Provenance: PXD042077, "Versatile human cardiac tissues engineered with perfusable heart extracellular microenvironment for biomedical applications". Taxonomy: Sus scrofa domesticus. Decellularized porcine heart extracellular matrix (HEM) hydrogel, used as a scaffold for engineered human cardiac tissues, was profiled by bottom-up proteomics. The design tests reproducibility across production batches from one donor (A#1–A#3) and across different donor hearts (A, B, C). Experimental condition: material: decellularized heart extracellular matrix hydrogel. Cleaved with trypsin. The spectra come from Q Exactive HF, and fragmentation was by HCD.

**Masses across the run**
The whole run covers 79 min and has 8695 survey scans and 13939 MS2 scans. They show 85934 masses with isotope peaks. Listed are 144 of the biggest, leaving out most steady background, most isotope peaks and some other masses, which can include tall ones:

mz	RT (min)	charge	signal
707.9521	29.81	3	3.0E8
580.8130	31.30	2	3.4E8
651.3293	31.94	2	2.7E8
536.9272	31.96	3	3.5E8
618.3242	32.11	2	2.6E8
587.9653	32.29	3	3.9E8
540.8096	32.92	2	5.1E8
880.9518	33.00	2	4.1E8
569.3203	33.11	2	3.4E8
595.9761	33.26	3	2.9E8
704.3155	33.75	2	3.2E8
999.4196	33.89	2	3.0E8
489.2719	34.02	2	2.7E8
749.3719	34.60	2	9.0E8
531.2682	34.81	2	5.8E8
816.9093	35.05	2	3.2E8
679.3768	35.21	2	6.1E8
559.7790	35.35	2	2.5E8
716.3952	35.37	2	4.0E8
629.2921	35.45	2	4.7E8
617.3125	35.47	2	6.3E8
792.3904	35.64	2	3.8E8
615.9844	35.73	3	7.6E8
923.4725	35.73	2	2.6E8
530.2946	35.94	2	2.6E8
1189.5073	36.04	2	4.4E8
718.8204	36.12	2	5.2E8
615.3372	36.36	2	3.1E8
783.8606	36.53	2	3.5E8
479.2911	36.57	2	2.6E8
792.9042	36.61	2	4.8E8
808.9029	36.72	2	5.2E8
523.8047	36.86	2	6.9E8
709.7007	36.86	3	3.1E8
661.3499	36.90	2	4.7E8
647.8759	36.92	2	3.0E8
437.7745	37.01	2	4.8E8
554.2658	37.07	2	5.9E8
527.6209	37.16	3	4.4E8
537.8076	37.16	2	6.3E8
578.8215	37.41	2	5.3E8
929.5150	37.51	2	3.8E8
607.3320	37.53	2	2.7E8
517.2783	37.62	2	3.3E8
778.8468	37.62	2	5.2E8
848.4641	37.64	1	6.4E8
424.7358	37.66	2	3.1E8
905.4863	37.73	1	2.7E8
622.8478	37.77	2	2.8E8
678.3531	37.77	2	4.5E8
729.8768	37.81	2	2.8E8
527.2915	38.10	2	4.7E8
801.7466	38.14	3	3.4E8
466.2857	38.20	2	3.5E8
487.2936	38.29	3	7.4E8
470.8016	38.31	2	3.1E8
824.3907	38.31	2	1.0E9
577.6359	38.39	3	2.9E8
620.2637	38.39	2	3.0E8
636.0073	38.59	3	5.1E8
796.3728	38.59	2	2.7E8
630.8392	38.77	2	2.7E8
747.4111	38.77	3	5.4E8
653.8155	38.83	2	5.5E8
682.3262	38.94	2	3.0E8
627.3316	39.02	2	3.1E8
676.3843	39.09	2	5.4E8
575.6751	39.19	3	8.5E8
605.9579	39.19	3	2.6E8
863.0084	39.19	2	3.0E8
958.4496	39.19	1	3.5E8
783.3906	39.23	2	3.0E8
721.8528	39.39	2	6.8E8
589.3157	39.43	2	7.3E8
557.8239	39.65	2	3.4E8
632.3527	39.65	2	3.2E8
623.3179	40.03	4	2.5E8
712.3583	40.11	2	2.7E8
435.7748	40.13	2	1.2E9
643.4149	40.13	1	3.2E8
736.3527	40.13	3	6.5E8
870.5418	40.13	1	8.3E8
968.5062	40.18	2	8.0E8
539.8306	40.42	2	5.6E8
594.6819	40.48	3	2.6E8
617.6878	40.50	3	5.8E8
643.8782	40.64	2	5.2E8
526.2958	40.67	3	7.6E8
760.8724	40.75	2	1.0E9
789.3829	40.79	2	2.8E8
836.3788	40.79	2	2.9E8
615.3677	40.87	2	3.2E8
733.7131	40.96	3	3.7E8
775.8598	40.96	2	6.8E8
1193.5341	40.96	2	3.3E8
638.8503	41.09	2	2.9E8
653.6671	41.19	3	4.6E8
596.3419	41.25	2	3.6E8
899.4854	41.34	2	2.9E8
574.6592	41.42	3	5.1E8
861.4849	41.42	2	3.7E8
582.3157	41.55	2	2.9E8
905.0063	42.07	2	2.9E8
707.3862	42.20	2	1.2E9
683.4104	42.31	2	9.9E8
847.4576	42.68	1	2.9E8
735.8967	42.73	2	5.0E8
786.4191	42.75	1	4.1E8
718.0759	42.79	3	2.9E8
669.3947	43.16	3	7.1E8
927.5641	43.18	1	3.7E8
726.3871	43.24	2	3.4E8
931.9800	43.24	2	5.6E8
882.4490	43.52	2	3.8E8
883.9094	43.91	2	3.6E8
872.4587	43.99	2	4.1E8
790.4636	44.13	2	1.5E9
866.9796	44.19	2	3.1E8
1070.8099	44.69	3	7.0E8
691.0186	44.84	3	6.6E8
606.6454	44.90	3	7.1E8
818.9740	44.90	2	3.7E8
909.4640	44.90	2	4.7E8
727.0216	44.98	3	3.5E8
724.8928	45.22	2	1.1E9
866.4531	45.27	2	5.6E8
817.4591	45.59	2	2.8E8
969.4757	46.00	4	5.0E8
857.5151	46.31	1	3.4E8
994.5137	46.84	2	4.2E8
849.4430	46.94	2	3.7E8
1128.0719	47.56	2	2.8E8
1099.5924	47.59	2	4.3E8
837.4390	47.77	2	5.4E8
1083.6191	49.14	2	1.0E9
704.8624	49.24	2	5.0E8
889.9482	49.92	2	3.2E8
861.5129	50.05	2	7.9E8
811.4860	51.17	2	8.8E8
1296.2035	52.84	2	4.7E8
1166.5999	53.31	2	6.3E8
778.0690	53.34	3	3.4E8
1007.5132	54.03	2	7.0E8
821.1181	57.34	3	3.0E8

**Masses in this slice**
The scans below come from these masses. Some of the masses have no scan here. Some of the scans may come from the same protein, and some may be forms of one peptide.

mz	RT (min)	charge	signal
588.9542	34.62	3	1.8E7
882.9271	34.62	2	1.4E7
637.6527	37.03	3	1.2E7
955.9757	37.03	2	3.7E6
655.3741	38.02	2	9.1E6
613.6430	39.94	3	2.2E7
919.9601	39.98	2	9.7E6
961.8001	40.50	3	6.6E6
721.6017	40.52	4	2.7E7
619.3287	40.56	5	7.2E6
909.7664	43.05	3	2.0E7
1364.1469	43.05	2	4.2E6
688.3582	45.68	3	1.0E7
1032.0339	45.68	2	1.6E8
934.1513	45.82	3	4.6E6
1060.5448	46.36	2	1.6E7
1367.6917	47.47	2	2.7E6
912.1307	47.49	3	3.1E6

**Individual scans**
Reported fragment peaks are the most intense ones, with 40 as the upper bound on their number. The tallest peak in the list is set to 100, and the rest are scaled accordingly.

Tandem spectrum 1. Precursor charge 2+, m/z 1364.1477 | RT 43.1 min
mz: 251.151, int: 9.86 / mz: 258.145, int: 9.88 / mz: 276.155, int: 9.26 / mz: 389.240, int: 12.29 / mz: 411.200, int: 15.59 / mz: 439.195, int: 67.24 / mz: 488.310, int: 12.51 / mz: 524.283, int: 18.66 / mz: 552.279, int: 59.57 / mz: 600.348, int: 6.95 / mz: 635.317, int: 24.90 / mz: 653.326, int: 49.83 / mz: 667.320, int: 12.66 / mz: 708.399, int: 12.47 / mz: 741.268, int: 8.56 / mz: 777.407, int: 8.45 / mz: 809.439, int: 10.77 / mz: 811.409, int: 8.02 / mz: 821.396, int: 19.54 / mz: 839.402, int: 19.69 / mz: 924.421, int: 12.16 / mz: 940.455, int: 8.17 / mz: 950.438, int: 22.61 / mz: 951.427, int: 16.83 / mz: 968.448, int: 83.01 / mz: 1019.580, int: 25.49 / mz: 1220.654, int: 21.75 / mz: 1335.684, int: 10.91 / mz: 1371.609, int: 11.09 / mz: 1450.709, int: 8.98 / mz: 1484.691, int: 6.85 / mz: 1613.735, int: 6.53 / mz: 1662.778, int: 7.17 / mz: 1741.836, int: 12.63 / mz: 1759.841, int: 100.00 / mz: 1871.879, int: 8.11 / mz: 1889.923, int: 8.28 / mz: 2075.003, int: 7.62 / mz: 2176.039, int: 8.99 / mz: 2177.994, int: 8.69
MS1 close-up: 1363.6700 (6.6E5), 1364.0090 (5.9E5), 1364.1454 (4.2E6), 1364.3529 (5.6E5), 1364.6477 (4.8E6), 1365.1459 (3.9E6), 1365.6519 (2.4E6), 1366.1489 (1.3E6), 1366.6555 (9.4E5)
Assignments: y(2) (276.155), y(3) (389.240), y(4) (488.310), y(6) (708.399), y(7) (809.439), y(9) (1019.580), y(12) (1220.654), y(13) (1335.684), y(14) (1450.709), y(16) (1662.778), y(17) (1759.841), b(4) (439.195), b(5) (552.279), b(6) (653.326), b(7) (839.402), b(8) (968.448), y(2)-H2O (258.145), y(17)-H2O (1741.836), b(6)-H2O (635.317), b(7)-H2O (821.396), b(8)-H2O (950.438), a(4) (411.200), a(5) (524.283), a(7) (811.409), a(8) (940.455), int HL (251.151)
Proposed sequence: DSVHLTWEPPDDDGGSPLTGYVIEK (very high, 99%)

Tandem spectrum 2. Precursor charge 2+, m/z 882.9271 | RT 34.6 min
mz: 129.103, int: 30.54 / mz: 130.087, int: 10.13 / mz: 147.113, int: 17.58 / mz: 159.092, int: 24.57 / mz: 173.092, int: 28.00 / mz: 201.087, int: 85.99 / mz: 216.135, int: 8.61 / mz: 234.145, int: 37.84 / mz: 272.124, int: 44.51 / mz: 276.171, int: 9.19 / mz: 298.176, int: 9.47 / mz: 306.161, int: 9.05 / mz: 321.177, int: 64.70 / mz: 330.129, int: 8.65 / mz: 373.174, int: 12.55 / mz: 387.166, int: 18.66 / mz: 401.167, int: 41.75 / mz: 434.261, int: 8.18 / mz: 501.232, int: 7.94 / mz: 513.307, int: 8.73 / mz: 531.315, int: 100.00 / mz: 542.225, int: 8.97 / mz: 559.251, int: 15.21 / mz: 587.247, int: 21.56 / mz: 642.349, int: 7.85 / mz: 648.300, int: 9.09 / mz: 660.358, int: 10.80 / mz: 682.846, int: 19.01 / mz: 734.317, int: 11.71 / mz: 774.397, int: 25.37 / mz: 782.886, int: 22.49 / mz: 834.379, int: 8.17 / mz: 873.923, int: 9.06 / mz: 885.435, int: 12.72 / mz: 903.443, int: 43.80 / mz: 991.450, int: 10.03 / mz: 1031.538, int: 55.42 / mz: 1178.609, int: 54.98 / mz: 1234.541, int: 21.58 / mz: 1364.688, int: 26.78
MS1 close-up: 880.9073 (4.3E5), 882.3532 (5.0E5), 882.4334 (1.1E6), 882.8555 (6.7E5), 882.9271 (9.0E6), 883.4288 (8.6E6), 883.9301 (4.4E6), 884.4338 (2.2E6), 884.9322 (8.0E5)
Assignments: y(1) (147.113), y(2) (234.145), y(3) (321.177), y(4) (434.261), y(5) (531.315), y(6) (660.358), y(7) (774.397), y(8) (903.443), y(9) (1031.538), y(10) (1178.609), y(11) (1364.688), y(11)²⁺ (682.846), y(13)²⁺ (782.886), b(2) (201.087), b(3) (272.124), b(4) (401.167), b(5) (587.247), b(6) (734.317), b(8) (991.450), b(10) (1234.541), y(1)-H2O (129.103), y(1)-NH3 (130.087), y(2)-H2O (216.135), y(5)-H2O (513.307), y(6)-H2O (642.349), y(8)-H2O (885.435), a(2) (173.092), a(4) (373.174), a(5) (559.251), precursor-H2O²⁺ (873.923), int FK (276.171), int PLS (298.176), int EAE (330.129), int AEW (387.166), int KENE (501.232), imm. W (159.092)
Proposed sequence: AEAEWFKENEPLSSK (very high, 99%)

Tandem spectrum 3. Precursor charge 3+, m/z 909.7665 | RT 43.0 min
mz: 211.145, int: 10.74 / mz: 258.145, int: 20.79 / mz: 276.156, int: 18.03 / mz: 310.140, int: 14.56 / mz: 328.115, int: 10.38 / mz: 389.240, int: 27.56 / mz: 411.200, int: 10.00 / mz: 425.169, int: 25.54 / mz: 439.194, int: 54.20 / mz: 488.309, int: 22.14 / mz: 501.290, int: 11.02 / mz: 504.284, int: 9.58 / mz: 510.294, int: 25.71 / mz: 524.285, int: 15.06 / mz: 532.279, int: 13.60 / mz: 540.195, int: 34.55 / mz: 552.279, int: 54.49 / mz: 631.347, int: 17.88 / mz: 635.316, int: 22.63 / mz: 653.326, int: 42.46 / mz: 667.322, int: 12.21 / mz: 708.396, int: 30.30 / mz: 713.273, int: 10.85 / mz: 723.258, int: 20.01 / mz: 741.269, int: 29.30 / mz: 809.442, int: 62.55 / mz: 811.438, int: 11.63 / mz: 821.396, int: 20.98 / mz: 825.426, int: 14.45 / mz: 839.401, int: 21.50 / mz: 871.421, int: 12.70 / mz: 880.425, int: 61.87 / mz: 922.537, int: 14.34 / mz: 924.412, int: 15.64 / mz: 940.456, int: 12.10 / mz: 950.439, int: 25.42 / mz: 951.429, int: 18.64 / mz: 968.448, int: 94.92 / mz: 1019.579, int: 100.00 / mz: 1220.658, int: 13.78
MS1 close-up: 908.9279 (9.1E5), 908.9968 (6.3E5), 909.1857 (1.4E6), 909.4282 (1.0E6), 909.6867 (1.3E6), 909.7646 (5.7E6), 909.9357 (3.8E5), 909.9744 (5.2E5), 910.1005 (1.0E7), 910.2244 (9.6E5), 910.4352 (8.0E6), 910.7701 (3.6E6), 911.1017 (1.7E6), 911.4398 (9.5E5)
Same neutral mass as scan 1, in a different charge state and at about the same time. Shared peaks include that scan's b(8), y(2), y(3), y(4), y(6), y(7), y(9) and y(12).
Assignments: y(2) (276.156), y(3) (389.240), y(4) (488.309), y(6) (708.396), y(7) (809.442), y(9) (1019.579), y(9)²⁺ (510.294), y(12) (1220.658), y(17)²⁺ (880.425), b(4) (439.194), b(5) (552.279), b(6) (653.326), b(7) (839.401), b(8) (968.448), y(2)-H2O (258.145), y(9)-H2O²⁺ (501.290), y(17)-H2O²⁺ (871.421), b(6)-H2O (635.316), b(7)-H2O (821.396), b(7)-H2O²⁺ (411.200), b(8)-H2O (950.439), a(5) (524.285), a(8) (940.456), int PL (211.145), int PPD (310.140), int PDD (328.115), int PPDD (425.169), int PLTGY (532.279), int PPDDD (540.195), int PLTGYV (631.347)
Proposed sequence: DSVHLTWEPPDDDGGSPLTGYVIEK (very high, 99%)

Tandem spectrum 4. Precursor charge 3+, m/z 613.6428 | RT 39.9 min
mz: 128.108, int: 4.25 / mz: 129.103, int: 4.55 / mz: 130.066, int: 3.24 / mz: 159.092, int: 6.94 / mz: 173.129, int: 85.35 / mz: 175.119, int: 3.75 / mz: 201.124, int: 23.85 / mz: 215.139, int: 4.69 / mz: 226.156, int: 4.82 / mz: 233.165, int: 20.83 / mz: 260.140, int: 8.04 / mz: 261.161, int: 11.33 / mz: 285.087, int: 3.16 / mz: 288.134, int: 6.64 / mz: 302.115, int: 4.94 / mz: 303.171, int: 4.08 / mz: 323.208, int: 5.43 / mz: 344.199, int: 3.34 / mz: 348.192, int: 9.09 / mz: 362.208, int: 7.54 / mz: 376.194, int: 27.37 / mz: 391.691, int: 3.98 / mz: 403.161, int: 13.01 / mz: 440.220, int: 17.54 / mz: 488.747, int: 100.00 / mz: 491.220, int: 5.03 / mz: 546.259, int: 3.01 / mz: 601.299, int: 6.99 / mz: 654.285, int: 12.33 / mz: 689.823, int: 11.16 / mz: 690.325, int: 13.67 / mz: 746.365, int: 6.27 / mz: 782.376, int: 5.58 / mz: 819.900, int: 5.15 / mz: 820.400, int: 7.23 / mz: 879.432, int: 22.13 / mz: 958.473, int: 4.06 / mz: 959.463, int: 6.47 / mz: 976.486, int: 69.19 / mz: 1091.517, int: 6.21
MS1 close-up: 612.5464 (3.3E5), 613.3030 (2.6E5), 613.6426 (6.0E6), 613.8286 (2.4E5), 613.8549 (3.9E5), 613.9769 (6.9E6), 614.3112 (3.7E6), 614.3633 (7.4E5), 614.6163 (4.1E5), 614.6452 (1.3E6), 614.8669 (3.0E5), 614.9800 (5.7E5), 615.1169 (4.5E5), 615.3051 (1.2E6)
Assignments: y(1) (175.119), y(4) (376.194), y(5) (491.220), y(6) (654.285), y(7) (782.376), y(7)²⁺ (391.691), y(8) (879.432), y(8)²⁺ (440.220), y(9) (976.486), y(9)²⁺ (488.747), y(10) (1091.517), y(10)²⁺ (546.259), y(12)²⁺ (689.823), y(13)²⁺ (746.365), y(14)²⁺ (819.900), b(2) (201.124), b(3) (348.192), y(9)-H2O (958.473), y(9)-NH3 (959.463), a(2) (173.129), int LT (215.139), int PK (226.156), int IF-CO (233.165), int TW-CO (260.140), int IF (261.161), int TW (288.134), int WD (302.115), int PPK (323.208), int FLT-H2O (344.199), int FLT (362.208), int TWD (403.161), int PPKYD (601.299), imm. W (159.092), y(12)²⁺+i (690.325), y(14)²⁺+i (820.400)
Proposed sequence: SIFLTWDPPKYDGGSR (very high, 99%)

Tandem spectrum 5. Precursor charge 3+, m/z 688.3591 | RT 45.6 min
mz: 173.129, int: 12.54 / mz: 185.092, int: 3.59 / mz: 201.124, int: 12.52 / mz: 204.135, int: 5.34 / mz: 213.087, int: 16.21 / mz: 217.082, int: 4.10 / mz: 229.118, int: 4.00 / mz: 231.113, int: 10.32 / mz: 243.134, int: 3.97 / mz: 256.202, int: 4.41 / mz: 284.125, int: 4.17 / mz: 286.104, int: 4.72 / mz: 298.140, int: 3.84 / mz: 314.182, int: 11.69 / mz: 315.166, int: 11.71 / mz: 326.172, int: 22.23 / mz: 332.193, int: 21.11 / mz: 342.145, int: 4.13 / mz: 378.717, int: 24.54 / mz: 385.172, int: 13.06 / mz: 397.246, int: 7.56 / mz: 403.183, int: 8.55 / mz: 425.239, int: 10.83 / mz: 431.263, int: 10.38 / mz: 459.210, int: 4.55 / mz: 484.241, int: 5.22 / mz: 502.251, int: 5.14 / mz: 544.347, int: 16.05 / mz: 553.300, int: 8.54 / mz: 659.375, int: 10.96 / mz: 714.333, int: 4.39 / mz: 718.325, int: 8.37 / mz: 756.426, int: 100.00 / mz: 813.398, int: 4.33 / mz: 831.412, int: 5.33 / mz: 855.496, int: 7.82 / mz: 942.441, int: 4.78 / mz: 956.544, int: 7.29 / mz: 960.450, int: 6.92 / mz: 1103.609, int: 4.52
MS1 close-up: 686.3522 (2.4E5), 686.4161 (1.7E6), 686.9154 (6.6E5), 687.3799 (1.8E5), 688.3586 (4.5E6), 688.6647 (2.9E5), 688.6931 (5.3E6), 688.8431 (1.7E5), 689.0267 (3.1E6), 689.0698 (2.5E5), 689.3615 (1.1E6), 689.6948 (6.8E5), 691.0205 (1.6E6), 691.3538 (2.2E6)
Assignments: y(2) (204.135), y(3) (332.193), y(4) (431.263), y(5) (544.347), y(6) (659.375), y(7) (756.426), y(7)²⁺ (378.717), y(8) (855.496), y(9) (956.544), y(10) (1103.609), b(2) (201.124), b(4) (403.183), b(5) (502.251), b(7) (718.325), b(8) (831.412), b(9) (960.450), y(3)-H2O (314.182), y(3)-NH3 (315.166), b(3)-H2O (298.140), b(4)-H2O (385.172), b(5)-H2O (484.241), b(8)-H2O (813.398), b(9)-H2O (942.441), a(2) (173.129), int PD-CO (185.092), int PD (213.087), int TD (217.082), int DL (229.118), int LE (243.134), int PDL (326.172), int VPDL (425.239), int TDLE (459.210), int PDLVQ (553.300)
Proposed sequence: VTDSVTDLEFTVPDLVQGK (very high, 99%)

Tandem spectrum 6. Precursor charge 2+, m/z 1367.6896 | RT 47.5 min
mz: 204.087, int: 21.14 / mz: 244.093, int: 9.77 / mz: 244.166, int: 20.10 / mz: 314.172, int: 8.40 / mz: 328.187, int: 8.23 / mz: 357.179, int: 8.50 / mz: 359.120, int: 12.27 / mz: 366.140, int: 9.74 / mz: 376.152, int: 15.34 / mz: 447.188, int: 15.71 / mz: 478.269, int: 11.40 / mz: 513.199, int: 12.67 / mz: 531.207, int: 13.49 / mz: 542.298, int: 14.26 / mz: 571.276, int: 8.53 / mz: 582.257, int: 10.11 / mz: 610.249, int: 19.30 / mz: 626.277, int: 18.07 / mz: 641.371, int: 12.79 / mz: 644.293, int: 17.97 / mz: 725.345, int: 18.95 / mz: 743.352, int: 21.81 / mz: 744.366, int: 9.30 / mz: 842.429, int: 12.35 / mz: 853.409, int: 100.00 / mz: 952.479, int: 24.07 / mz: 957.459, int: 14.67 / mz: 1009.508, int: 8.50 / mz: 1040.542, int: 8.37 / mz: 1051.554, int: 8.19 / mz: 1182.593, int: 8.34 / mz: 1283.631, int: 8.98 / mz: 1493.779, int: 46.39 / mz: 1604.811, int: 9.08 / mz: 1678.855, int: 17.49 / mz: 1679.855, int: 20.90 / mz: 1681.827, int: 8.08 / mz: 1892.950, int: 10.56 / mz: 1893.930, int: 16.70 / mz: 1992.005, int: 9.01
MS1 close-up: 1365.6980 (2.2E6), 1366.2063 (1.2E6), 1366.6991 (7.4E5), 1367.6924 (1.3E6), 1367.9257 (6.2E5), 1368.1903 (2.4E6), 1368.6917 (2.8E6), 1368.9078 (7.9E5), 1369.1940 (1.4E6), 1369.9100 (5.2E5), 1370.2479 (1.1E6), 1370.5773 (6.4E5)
Assignments: y(2) (244.166), y(4) (478.269), y(7) (853.409), y(8) (952.479), y(9) (1051.554), y(10) (1182.593), y(11) (1283.631), y(13) (1493.779), y(15) (1678.855), y(17) (1892.950), y(18) (1992.005), b(5) (531.207), b(6) (644.293), b(7) (743.352), b(8) (842.429), b(9) (957.459), y(14)-NH3 (1604.811), b(5)-H2O (513.199), b(6)-H2O (626.277), b(7)-H2O (725.345), int DQ (244.093), int VVD (314.172), int DLV (328.187), int QDL (357.179), int DQD (359.120), int PYD (376.152), int PYDA (447.188), int PYDAY (610.249), int PLTMVV (641.371), y(15)+i (1679.855)
Proposed sequence: TADQDLVVDVGQPLTMVVPYDAYPK (very high, 99%)

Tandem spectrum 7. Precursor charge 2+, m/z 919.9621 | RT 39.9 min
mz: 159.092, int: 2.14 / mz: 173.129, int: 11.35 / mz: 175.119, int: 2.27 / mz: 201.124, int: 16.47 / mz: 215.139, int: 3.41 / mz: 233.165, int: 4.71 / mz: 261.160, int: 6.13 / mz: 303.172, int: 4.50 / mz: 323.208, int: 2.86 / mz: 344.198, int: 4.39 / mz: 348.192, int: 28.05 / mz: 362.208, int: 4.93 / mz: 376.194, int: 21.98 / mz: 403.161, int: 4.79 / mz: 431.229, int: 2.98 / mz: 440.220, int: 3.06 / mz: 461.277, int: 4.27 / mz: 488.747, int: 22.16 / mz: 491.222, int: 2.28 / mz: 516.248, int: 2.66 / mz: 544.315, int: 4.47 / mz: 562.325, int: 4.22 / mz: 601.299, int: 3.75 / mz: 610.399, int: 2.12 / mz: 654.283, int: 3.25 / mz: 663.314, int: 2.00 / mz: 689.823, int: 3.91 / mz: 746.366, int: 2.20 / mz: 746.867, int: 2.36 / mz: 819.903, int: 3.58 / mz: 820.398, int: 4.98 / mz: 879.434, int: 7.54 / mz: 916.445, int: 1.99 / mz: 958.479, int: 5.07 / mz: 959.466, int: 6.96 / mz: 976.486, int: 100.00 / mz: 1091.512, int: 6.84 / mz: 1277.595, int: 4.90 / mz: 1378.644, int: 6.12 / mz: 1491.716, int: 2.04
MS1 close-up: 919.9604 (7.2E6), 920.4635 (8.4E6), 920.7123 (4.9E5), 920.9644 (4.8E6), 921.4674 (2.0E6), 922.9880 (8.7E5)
The same neutral mass as scan 4, at another charge and at about the same time. The peaks in common include scan 4's y(8), y(8)²⁺, y(9), y(9)²⁺, y(10), y(12)²⁺, y(13)²⁺ and y(14)²⁺.
Assignments: y(1) (175.119), y(4) (376.194), y(5) (491.222), y(6) (654.283), y(8) (879.434), y(8)²⁺ (440.220), y(9) (976.486), y(9)²⁺ (488.747), y(10) (1091.512), y(11) (1277.595), y(12) (1378.644), y(12)²⁺ (689.823), y(13) (1491.716), y(13)²⁺ (746.366), y(14)²⁺ (819.903), b(2) (201.124), b(3) (348.192), b(4) (461.277), b(5) (562.325), y(9)-H2O (958.479), y(9)-NH3 (959.466), b(5)-H2O (544.315), a(2) (173.129), int LT (215.139), int IF-CO (233.165), int IF (261.160), int PPK (323.208), int FLT-H2O (344.198), int FLT (362.208), int TWD (403.161), int LTWD (516.248), int PPKYD (601.299), imm. W (159.092), y(13)²⁺+i (746.867), y(14)²⁺+i (820.398)
Proposed sequence: SIFLTWDPPKYDGGSR (very high, 99%)

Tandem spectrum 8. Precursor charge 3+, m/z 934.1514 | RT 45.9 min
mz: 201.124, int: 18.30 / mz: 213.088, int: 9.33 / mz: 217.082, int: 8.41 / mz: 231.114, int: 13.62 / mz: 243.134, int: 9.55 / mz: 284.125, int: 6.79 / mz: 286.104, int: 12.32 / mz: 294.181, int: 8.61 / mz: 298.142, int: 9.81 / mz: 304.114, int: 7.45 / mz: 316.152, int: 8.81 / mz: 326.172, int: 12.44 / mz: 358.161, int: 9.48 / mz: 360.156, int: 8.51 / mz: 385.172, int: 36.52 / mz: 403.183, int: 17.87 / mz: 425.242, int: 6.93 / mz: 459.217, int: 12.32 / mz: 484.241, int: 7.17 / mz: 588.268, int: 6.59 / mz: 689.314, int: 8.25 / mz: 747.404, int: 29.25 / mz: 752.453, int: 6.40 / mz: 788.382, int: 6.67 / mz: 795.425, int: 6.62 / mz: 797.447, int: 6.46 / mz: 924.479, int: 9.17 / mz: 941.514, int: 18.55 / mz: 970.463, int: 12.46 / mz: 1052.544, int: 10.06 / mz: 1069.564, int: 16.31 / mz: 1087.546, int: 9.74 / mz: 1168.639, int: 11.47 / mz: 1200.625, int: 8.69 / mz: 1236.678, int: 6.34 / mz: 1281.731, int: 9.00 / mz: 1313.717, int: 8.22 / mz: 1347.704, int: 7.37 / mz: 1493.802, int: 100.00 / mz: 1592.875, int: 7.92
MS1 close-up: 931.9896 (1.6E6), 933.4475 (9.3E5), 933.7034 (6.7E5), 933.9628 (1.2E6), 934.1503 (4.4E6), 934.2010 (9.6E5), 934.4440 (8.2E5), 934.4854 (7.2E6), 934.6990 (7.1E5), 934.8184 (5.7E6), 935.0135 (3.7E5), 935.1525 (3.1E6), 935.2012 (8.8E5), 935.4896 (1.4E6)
Assignments: y(2) (294.181), y(7) (941.514), y(8) (1069.564), y(9) (1168.639), y(10) (1281.731), y(12) (1493.802), y(12)²⁺ (747.404), y(13) (1592.875), b(2) (201.124), b(3) (316.152), b(4) (403.183), y(7)-NH3 (924.479), y(8)-NH3 (1052.544), b(3)-H2O (298.142), b(4)-H2O (385.172), b(5)-H2O (484.241), int PD (213.088), int TD (217.082), int LE (243.134), int TDS-H2O (286.104), int TDS (304.114), int PDL (326.172), int DLE (358.161), int VPDL (425.242)
Proposed sequence: VTDSVTDLEFTVPDLVQGK(+57.02)EYLFK (very low, 25%) / VTDSVTDLEFTVPDLVQGKE(+57.02)YLFK (very low, 15%)
The fragments leave the site open.

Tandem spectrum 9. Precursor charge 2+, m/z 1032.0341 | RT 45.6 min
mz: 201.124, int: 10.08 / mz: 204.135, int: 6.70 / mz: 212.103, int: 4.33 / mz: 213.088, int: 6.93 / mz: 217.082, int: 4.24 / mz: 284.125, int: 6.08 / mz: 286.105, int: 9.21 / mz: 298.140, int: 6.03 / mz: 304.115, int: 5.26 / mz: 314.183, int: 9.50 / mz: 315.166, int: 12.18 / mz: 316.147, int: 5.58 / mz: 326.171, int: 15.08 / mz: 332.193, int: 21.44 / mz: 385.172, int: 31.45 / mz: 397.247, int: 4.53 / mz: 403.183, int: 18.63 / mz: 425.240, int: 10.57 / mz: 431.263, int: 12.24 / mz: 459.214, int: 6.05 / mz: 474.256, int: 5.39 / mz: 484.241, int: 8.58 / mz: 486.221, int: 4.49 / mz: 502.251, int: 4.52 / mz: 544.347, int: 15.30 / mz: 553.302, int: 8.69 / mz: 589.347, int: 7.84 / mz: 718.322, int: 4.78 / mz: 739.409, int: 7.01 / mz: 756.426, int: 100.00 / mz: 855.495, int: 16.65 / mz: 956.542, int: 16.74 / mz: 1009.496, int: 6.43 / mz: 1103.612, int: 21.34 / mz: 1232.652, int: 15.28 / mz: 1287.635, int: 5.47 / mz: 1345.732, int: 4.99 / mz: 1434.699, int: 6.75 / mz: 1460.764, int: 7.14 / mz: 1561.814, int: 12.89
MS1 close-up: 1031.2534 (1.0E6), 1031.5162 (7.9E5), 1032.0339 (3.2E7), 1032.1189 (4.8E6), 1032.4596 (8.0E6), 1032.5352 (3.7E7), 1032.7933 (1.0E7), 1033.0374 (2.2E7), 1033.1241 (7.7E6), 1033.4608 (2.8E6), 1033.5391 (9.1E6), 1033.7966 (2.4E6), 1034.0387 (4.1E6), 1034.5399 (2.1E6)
Same neutral mass as scan 5, in a different charge state and at about the same time. Shared peaks include that scan's y(2), y(3), y(4), y(5), y(7), y(8), y(9) and y(10).
Assignments: y(2) (204.135), y(3) (332.193), y(4) (431.263), y(5) (544.347), y(7) (756.426), y(8) (855.495), y(9) (956.542), y(10) (1103.612), y(11) (1232.652), y(12) (1345.732), y(13) (1460.764), y(14) (1561.814), b(2) (201.124), b(3) (316.147), b(4) (403.183), b(5) (502.251), b(7) (718.322), y(3)-H2O (314.183), y(3)-NH3 (315.166), b(3)-H2O (298.140), b(4)-H2O (385.172), b(5)-H2O (484.241), a(5) (474.256), int PD (213.088), int TD (217.082), int TDS-H2O (286.105), int TDS (304.115), int PDL (326.171), int VPDL (425.240), int PDLVQ (553.302)
Proposed sequence: VTDSVTDLEFTVPDLVQGK (very high, 99%)

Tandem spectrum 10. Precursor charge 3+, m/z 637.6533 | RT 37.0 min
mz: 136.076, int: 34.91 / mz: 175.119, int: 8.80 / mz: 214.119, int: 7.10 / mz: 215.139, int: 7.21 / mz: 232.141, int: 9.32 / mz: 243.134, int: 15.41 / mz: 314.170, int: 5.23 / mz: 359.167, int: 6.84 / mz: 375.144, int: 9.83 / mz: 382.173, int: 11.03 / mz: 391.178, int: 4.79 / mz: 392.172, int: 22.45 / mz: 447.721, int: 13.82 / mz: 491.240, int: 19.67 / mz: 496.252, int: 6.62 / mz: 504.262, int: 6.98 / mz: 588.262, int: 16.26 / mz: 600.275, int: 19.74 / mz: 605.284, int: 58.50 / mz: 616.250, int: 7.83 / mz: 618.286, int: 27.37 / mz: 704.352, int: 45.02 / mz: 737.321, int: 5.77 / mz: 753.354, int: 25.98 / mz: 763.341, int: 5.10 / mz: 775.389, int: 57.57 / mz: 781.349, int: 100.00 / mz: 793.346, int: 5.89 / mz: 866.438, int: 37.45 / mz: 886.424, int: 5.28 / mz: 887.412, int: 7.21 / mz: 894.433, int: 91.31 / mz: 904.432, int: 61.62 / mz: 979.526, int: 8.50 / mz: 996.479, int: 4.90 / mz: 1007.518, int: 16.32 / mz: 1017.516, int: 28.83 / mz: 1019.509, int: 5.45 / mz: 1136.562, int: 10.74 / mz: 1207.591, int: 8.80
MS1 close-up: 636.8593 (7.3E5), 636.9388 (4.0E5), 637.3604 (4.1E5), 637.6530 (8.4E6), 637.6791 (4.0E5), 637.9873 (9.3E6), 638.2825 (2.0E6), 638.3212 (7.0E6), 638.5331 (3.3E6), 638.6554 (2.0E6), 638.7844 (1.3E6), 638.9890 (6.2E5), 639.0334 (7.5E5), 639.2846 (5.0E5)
Assignments: y(1) (175.119), y(2) (232.141), y(3) (392.172), y(4) (491.240), y(5) (605.284), y(6) (704.352), y(7) (775.389), y(8) (904.432), y(9) (1017.516), b(3) (359.167), b(6) (618.286), b(7) (781.349), b(7)²⁺ (391.178), b(8) (894.433), b(8)²⁺ (447.721), b(9) (1007.518), b(9)²⁺ (504.262), b(10) (1136.562), b(11) (1207.591), y(3)-NH3 (375.144), y(5)-NH3 (588.262), y(8)-H2O (886.424), y(8)-NH3 (887.412), b(6)-H2O (600.275), b(7)-H2O (763.341), b(7)-H2O²⁺ (382.173), a(7) (753.354), a(8) (866.438), a(9) (979.526), int VN (214.119), int IE-CO (215.139), int IE (243.134), int IEA (314.170), imm. Y (136.076)
Proposed sequence: RSDTGTYIIEAVNVC(+57.02)GR (very high, 99%)

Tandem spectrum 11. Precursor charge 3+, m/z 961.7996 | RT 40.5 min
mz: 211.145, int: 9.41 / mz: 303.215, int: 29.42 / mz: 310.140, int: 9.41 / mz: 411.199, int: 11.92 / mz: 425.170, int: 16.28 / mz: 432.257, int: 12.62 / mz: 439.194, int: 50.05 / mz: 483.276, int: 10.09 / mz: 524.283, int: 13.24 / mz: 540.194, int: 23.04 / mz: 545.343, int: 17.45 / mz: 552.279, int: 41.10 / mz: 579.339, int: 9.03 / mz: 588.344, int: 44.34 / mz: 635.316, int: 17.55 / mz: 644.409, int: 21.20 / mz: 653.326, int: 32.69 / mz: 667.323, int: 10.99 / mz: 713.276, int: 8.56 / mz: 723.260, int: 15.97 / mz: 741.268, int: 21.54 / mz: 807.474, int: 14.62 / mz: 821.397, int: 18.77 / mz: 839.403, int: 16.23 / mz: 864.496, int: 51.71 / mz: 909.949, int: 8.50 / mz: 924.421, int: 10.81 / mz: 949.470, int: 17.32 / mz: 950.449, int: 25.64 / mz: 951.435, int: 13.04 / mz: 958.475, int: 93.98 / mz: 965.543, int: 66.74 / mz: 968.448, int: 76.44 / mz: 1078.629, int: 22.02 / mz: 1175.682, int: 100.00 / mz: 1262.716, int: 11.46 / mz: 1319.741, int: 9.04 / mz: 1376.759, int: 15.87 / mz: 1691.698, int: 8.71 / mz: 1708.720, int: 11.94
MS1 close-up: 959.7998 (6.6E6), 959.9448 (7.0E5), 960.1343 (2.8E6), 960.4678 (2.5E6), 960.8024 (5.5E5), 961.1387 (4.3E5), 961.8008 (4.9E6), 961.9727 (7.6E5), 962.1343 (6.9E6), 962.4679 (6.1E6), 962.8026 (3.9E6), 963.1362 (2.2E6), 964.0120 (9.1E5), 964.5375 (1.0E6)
Compared with scan 1, this peptide measures about 156.10 Da heavier. The peaks in common include that scan's b(4), b(5), b(6), b(7) and b(8). Moved by the same mass: scan 1's y(2) to 432.257 (y(3) here), y(3) to 545.343 (y(4) here), y(4) to 644.409 (y(5) here), y(6) to 864.496 (y(7) here), y(7) to 965.543 (y(8) here).
Assignments: y(2) (303.215), y(3) (432.257), y(4) (545.343), y(5) (644.409), y(6) (807.474), y(7) (864.496), y(8) (965.543), y(8)²⁺ (483.276), y(9) (1078.629), y(10) (1175.682), y(10)²⁺ (588.344), y(11) (1262.716), y(12) (1319.741), y(13) (1376.759), y(17)²⁺ (909.949), y(18)²⁺ (958.475), b(4) (439.194), b(5) (552.279), b(6) (653.326), b(7) (839.403), b(8) (968.448), b(16) (1708.720), y(10)-H2O²⁺ (579.339), y(18)-H2O²⁺ (949.470), b(6)-H2O (635.316), b(7)-H2O (821.397), b(7)-H2O²⁺ (411.199), a(5) (524.283), int PL (211.145), int PPD (310.140), int PPDD (425.170), int PPDDD (540.194)
Proposed sequence: DSVHLTWEPPDDDGGSPLTGYVIEKR (very high, 99%)

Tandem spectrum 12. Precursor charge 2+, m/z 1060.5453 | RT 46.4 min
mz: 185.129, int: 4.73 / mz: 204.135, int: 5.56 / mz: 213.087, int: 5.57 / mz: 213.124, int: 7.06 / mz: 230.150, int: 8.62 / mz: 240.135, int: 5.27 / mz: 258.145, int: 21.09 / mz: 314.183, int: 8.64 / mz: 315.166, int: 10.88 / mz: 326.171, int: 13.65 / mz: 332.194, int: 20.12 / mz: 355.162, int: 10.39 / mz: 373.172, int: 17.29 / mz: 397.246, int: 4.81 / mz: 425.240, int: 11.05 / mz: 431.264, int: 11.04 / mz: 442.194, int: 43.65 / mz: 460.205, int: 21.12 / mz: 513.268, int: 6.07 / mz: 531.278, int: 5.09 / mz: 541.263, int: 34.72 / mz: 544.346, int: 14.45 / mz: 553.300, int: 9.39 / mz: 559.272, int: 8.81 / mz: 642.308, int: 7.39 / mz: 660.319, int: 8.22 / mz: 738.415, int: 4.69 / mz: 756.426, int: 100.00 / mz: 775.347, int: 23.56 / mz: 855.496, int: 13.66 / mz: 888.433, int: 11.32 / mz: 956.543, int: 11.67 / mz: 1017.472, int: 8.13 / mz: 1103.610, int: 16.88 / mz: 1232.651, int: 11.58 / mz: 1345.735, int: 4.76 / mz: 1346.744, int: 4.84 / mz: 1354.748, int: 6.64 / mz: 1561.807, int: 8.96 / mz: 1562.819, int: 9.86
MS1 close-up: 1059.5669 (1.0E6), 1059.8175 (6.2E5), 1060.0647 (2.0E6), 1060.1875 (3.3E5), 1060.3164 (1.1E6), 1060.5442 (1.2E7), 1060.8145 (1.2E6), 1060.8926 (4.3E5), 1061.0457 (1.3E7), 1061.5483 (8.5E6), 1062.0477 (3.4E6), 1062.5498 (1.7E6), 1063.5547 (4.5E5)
Against scan 5, this peptide measures about 57.02 Da heavier. The peaks in common include scan 5's y(2), y(3), y(4), y(5), y(7), y(8), y(9) and y(10). Moved by the same mass: that scan's b(2) to 258.145, b(4) to 460.205, b(5) to 559.272, b(7) to 775.347, b(8) to 888.433.
Assignments: y(2) (204.135), y(3) (332.194), y(4) (431.264), y(5) (544.346), y(7) (756.426), y(8) (855.496), y(9) (956.543), y(10) (1103.610), y(11) (1232.651), y(12) (1345.735), y(14) (1561.807), b(2) (258.145), b(3) (373.172), b(4) (460.205), b(5) (559.272), b(6) (660.319), b(7) (775.347), b(8) (888.433), b(9) (1017.472), y(3)-H2O (314.183), y(3)-NH3 (315.166), y(7)-H2O (738.415), b(2)-H2O (240.135), b(3)-H2O (355.162), b(4)-H2O (442.194), b(5)-H2O (541.263), b(6)-H2O (642.308), a(2) (230.150), a(5) (531.278), int PD (213.087), int PDL (326.171), int VPDL (425.240), int PDLVQ (553.300), y(12)+i (1346.744), y(14)+i (1562.819)
Proposed sequence: (+57.02)-VTDSVTDLEFTVPDLVQGK (moderate, 75%)

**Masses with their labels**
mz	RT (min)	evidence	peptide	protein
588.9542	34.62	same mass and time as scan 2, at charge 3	AEAEWFKENEPLSSK	Titin (A0A8D0P1X1)
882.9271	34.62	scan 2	AEAEWFKENEPLSSK	Titin (A0A8D0P1X1)
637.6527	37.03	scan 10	RSDTGTYIIEAVNVC(+57.02)GR	Titin (A0A8D0P1X1)
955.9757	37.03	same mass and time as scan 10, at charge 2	RSDTGTYIIEAVNVC(+57.02)GR	Titin (A0A8D0P1X1)
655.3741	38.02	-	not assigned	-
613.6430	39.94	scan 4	SIFLTWDPPKYDGGSR	Titin (A0A8D0P1X1)
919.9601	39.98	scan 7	SIFLTWDPPKYDGGSR	Titin (A0A8D0P1X1)
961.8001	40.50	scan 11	DSVHLTWEPPDDDGGSPLTGYVIEKR	Titin (A0A8D0P1X1)
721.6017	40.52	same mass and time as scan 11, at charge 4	DSVHLTWEPPDDDGGSPLTGYVIEKR	Titin (A0A8D0P1X1)
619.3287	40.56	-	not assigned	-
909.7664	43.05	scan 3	DSVHLTWEPPDDDGGSPLTGYVIEK	Titin (A0A8D0P1X1)
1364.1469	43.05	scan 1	DSVHLTWEPPDDDGGSPLTGYVIEK	Titin (A0A8D0P1X1)
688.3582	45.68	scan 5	VTDSVTDLEFTVPDLVQGK	Titin (A0A8D0P1X1)
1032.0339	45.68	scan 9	VTDSVTDLEFTVPDLVQGK	Titin (A0A8D0P1X1)
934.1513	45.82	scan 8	VTDSVTDLEFTVPDLVQGK(+57.02)EYLFK (only a guess)	Titin (A0A8D0P1X1), if the peptide is right
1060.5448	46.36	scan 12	(+57.02)-VTDSVTDLEFTVPDLVQGK (uncertain)	Titin (A0A8D0P1X1), if the peptide is right
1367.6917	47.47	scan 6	TADQDLVVDVGQPLTMVVPYDAYPK	Titin (A0A8D0P1X1)
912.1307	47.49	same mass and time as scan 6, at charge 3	TADQDLVVDVGQPLTMVVPYDAYPK	Titin (A0A8D0P1X1)

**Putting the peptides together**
- Scans 1, 2, 3, 4, 5, 6, 7, 9, 10 and 11: 7 peptides of Titin (A0A8D0P1X1). These scans cover residues 6612-6651, 7110-7135, 7145-7163, 7211-7226 and 7363-7379 of its 27034 residues. Scans 8 and 12 may belong here too.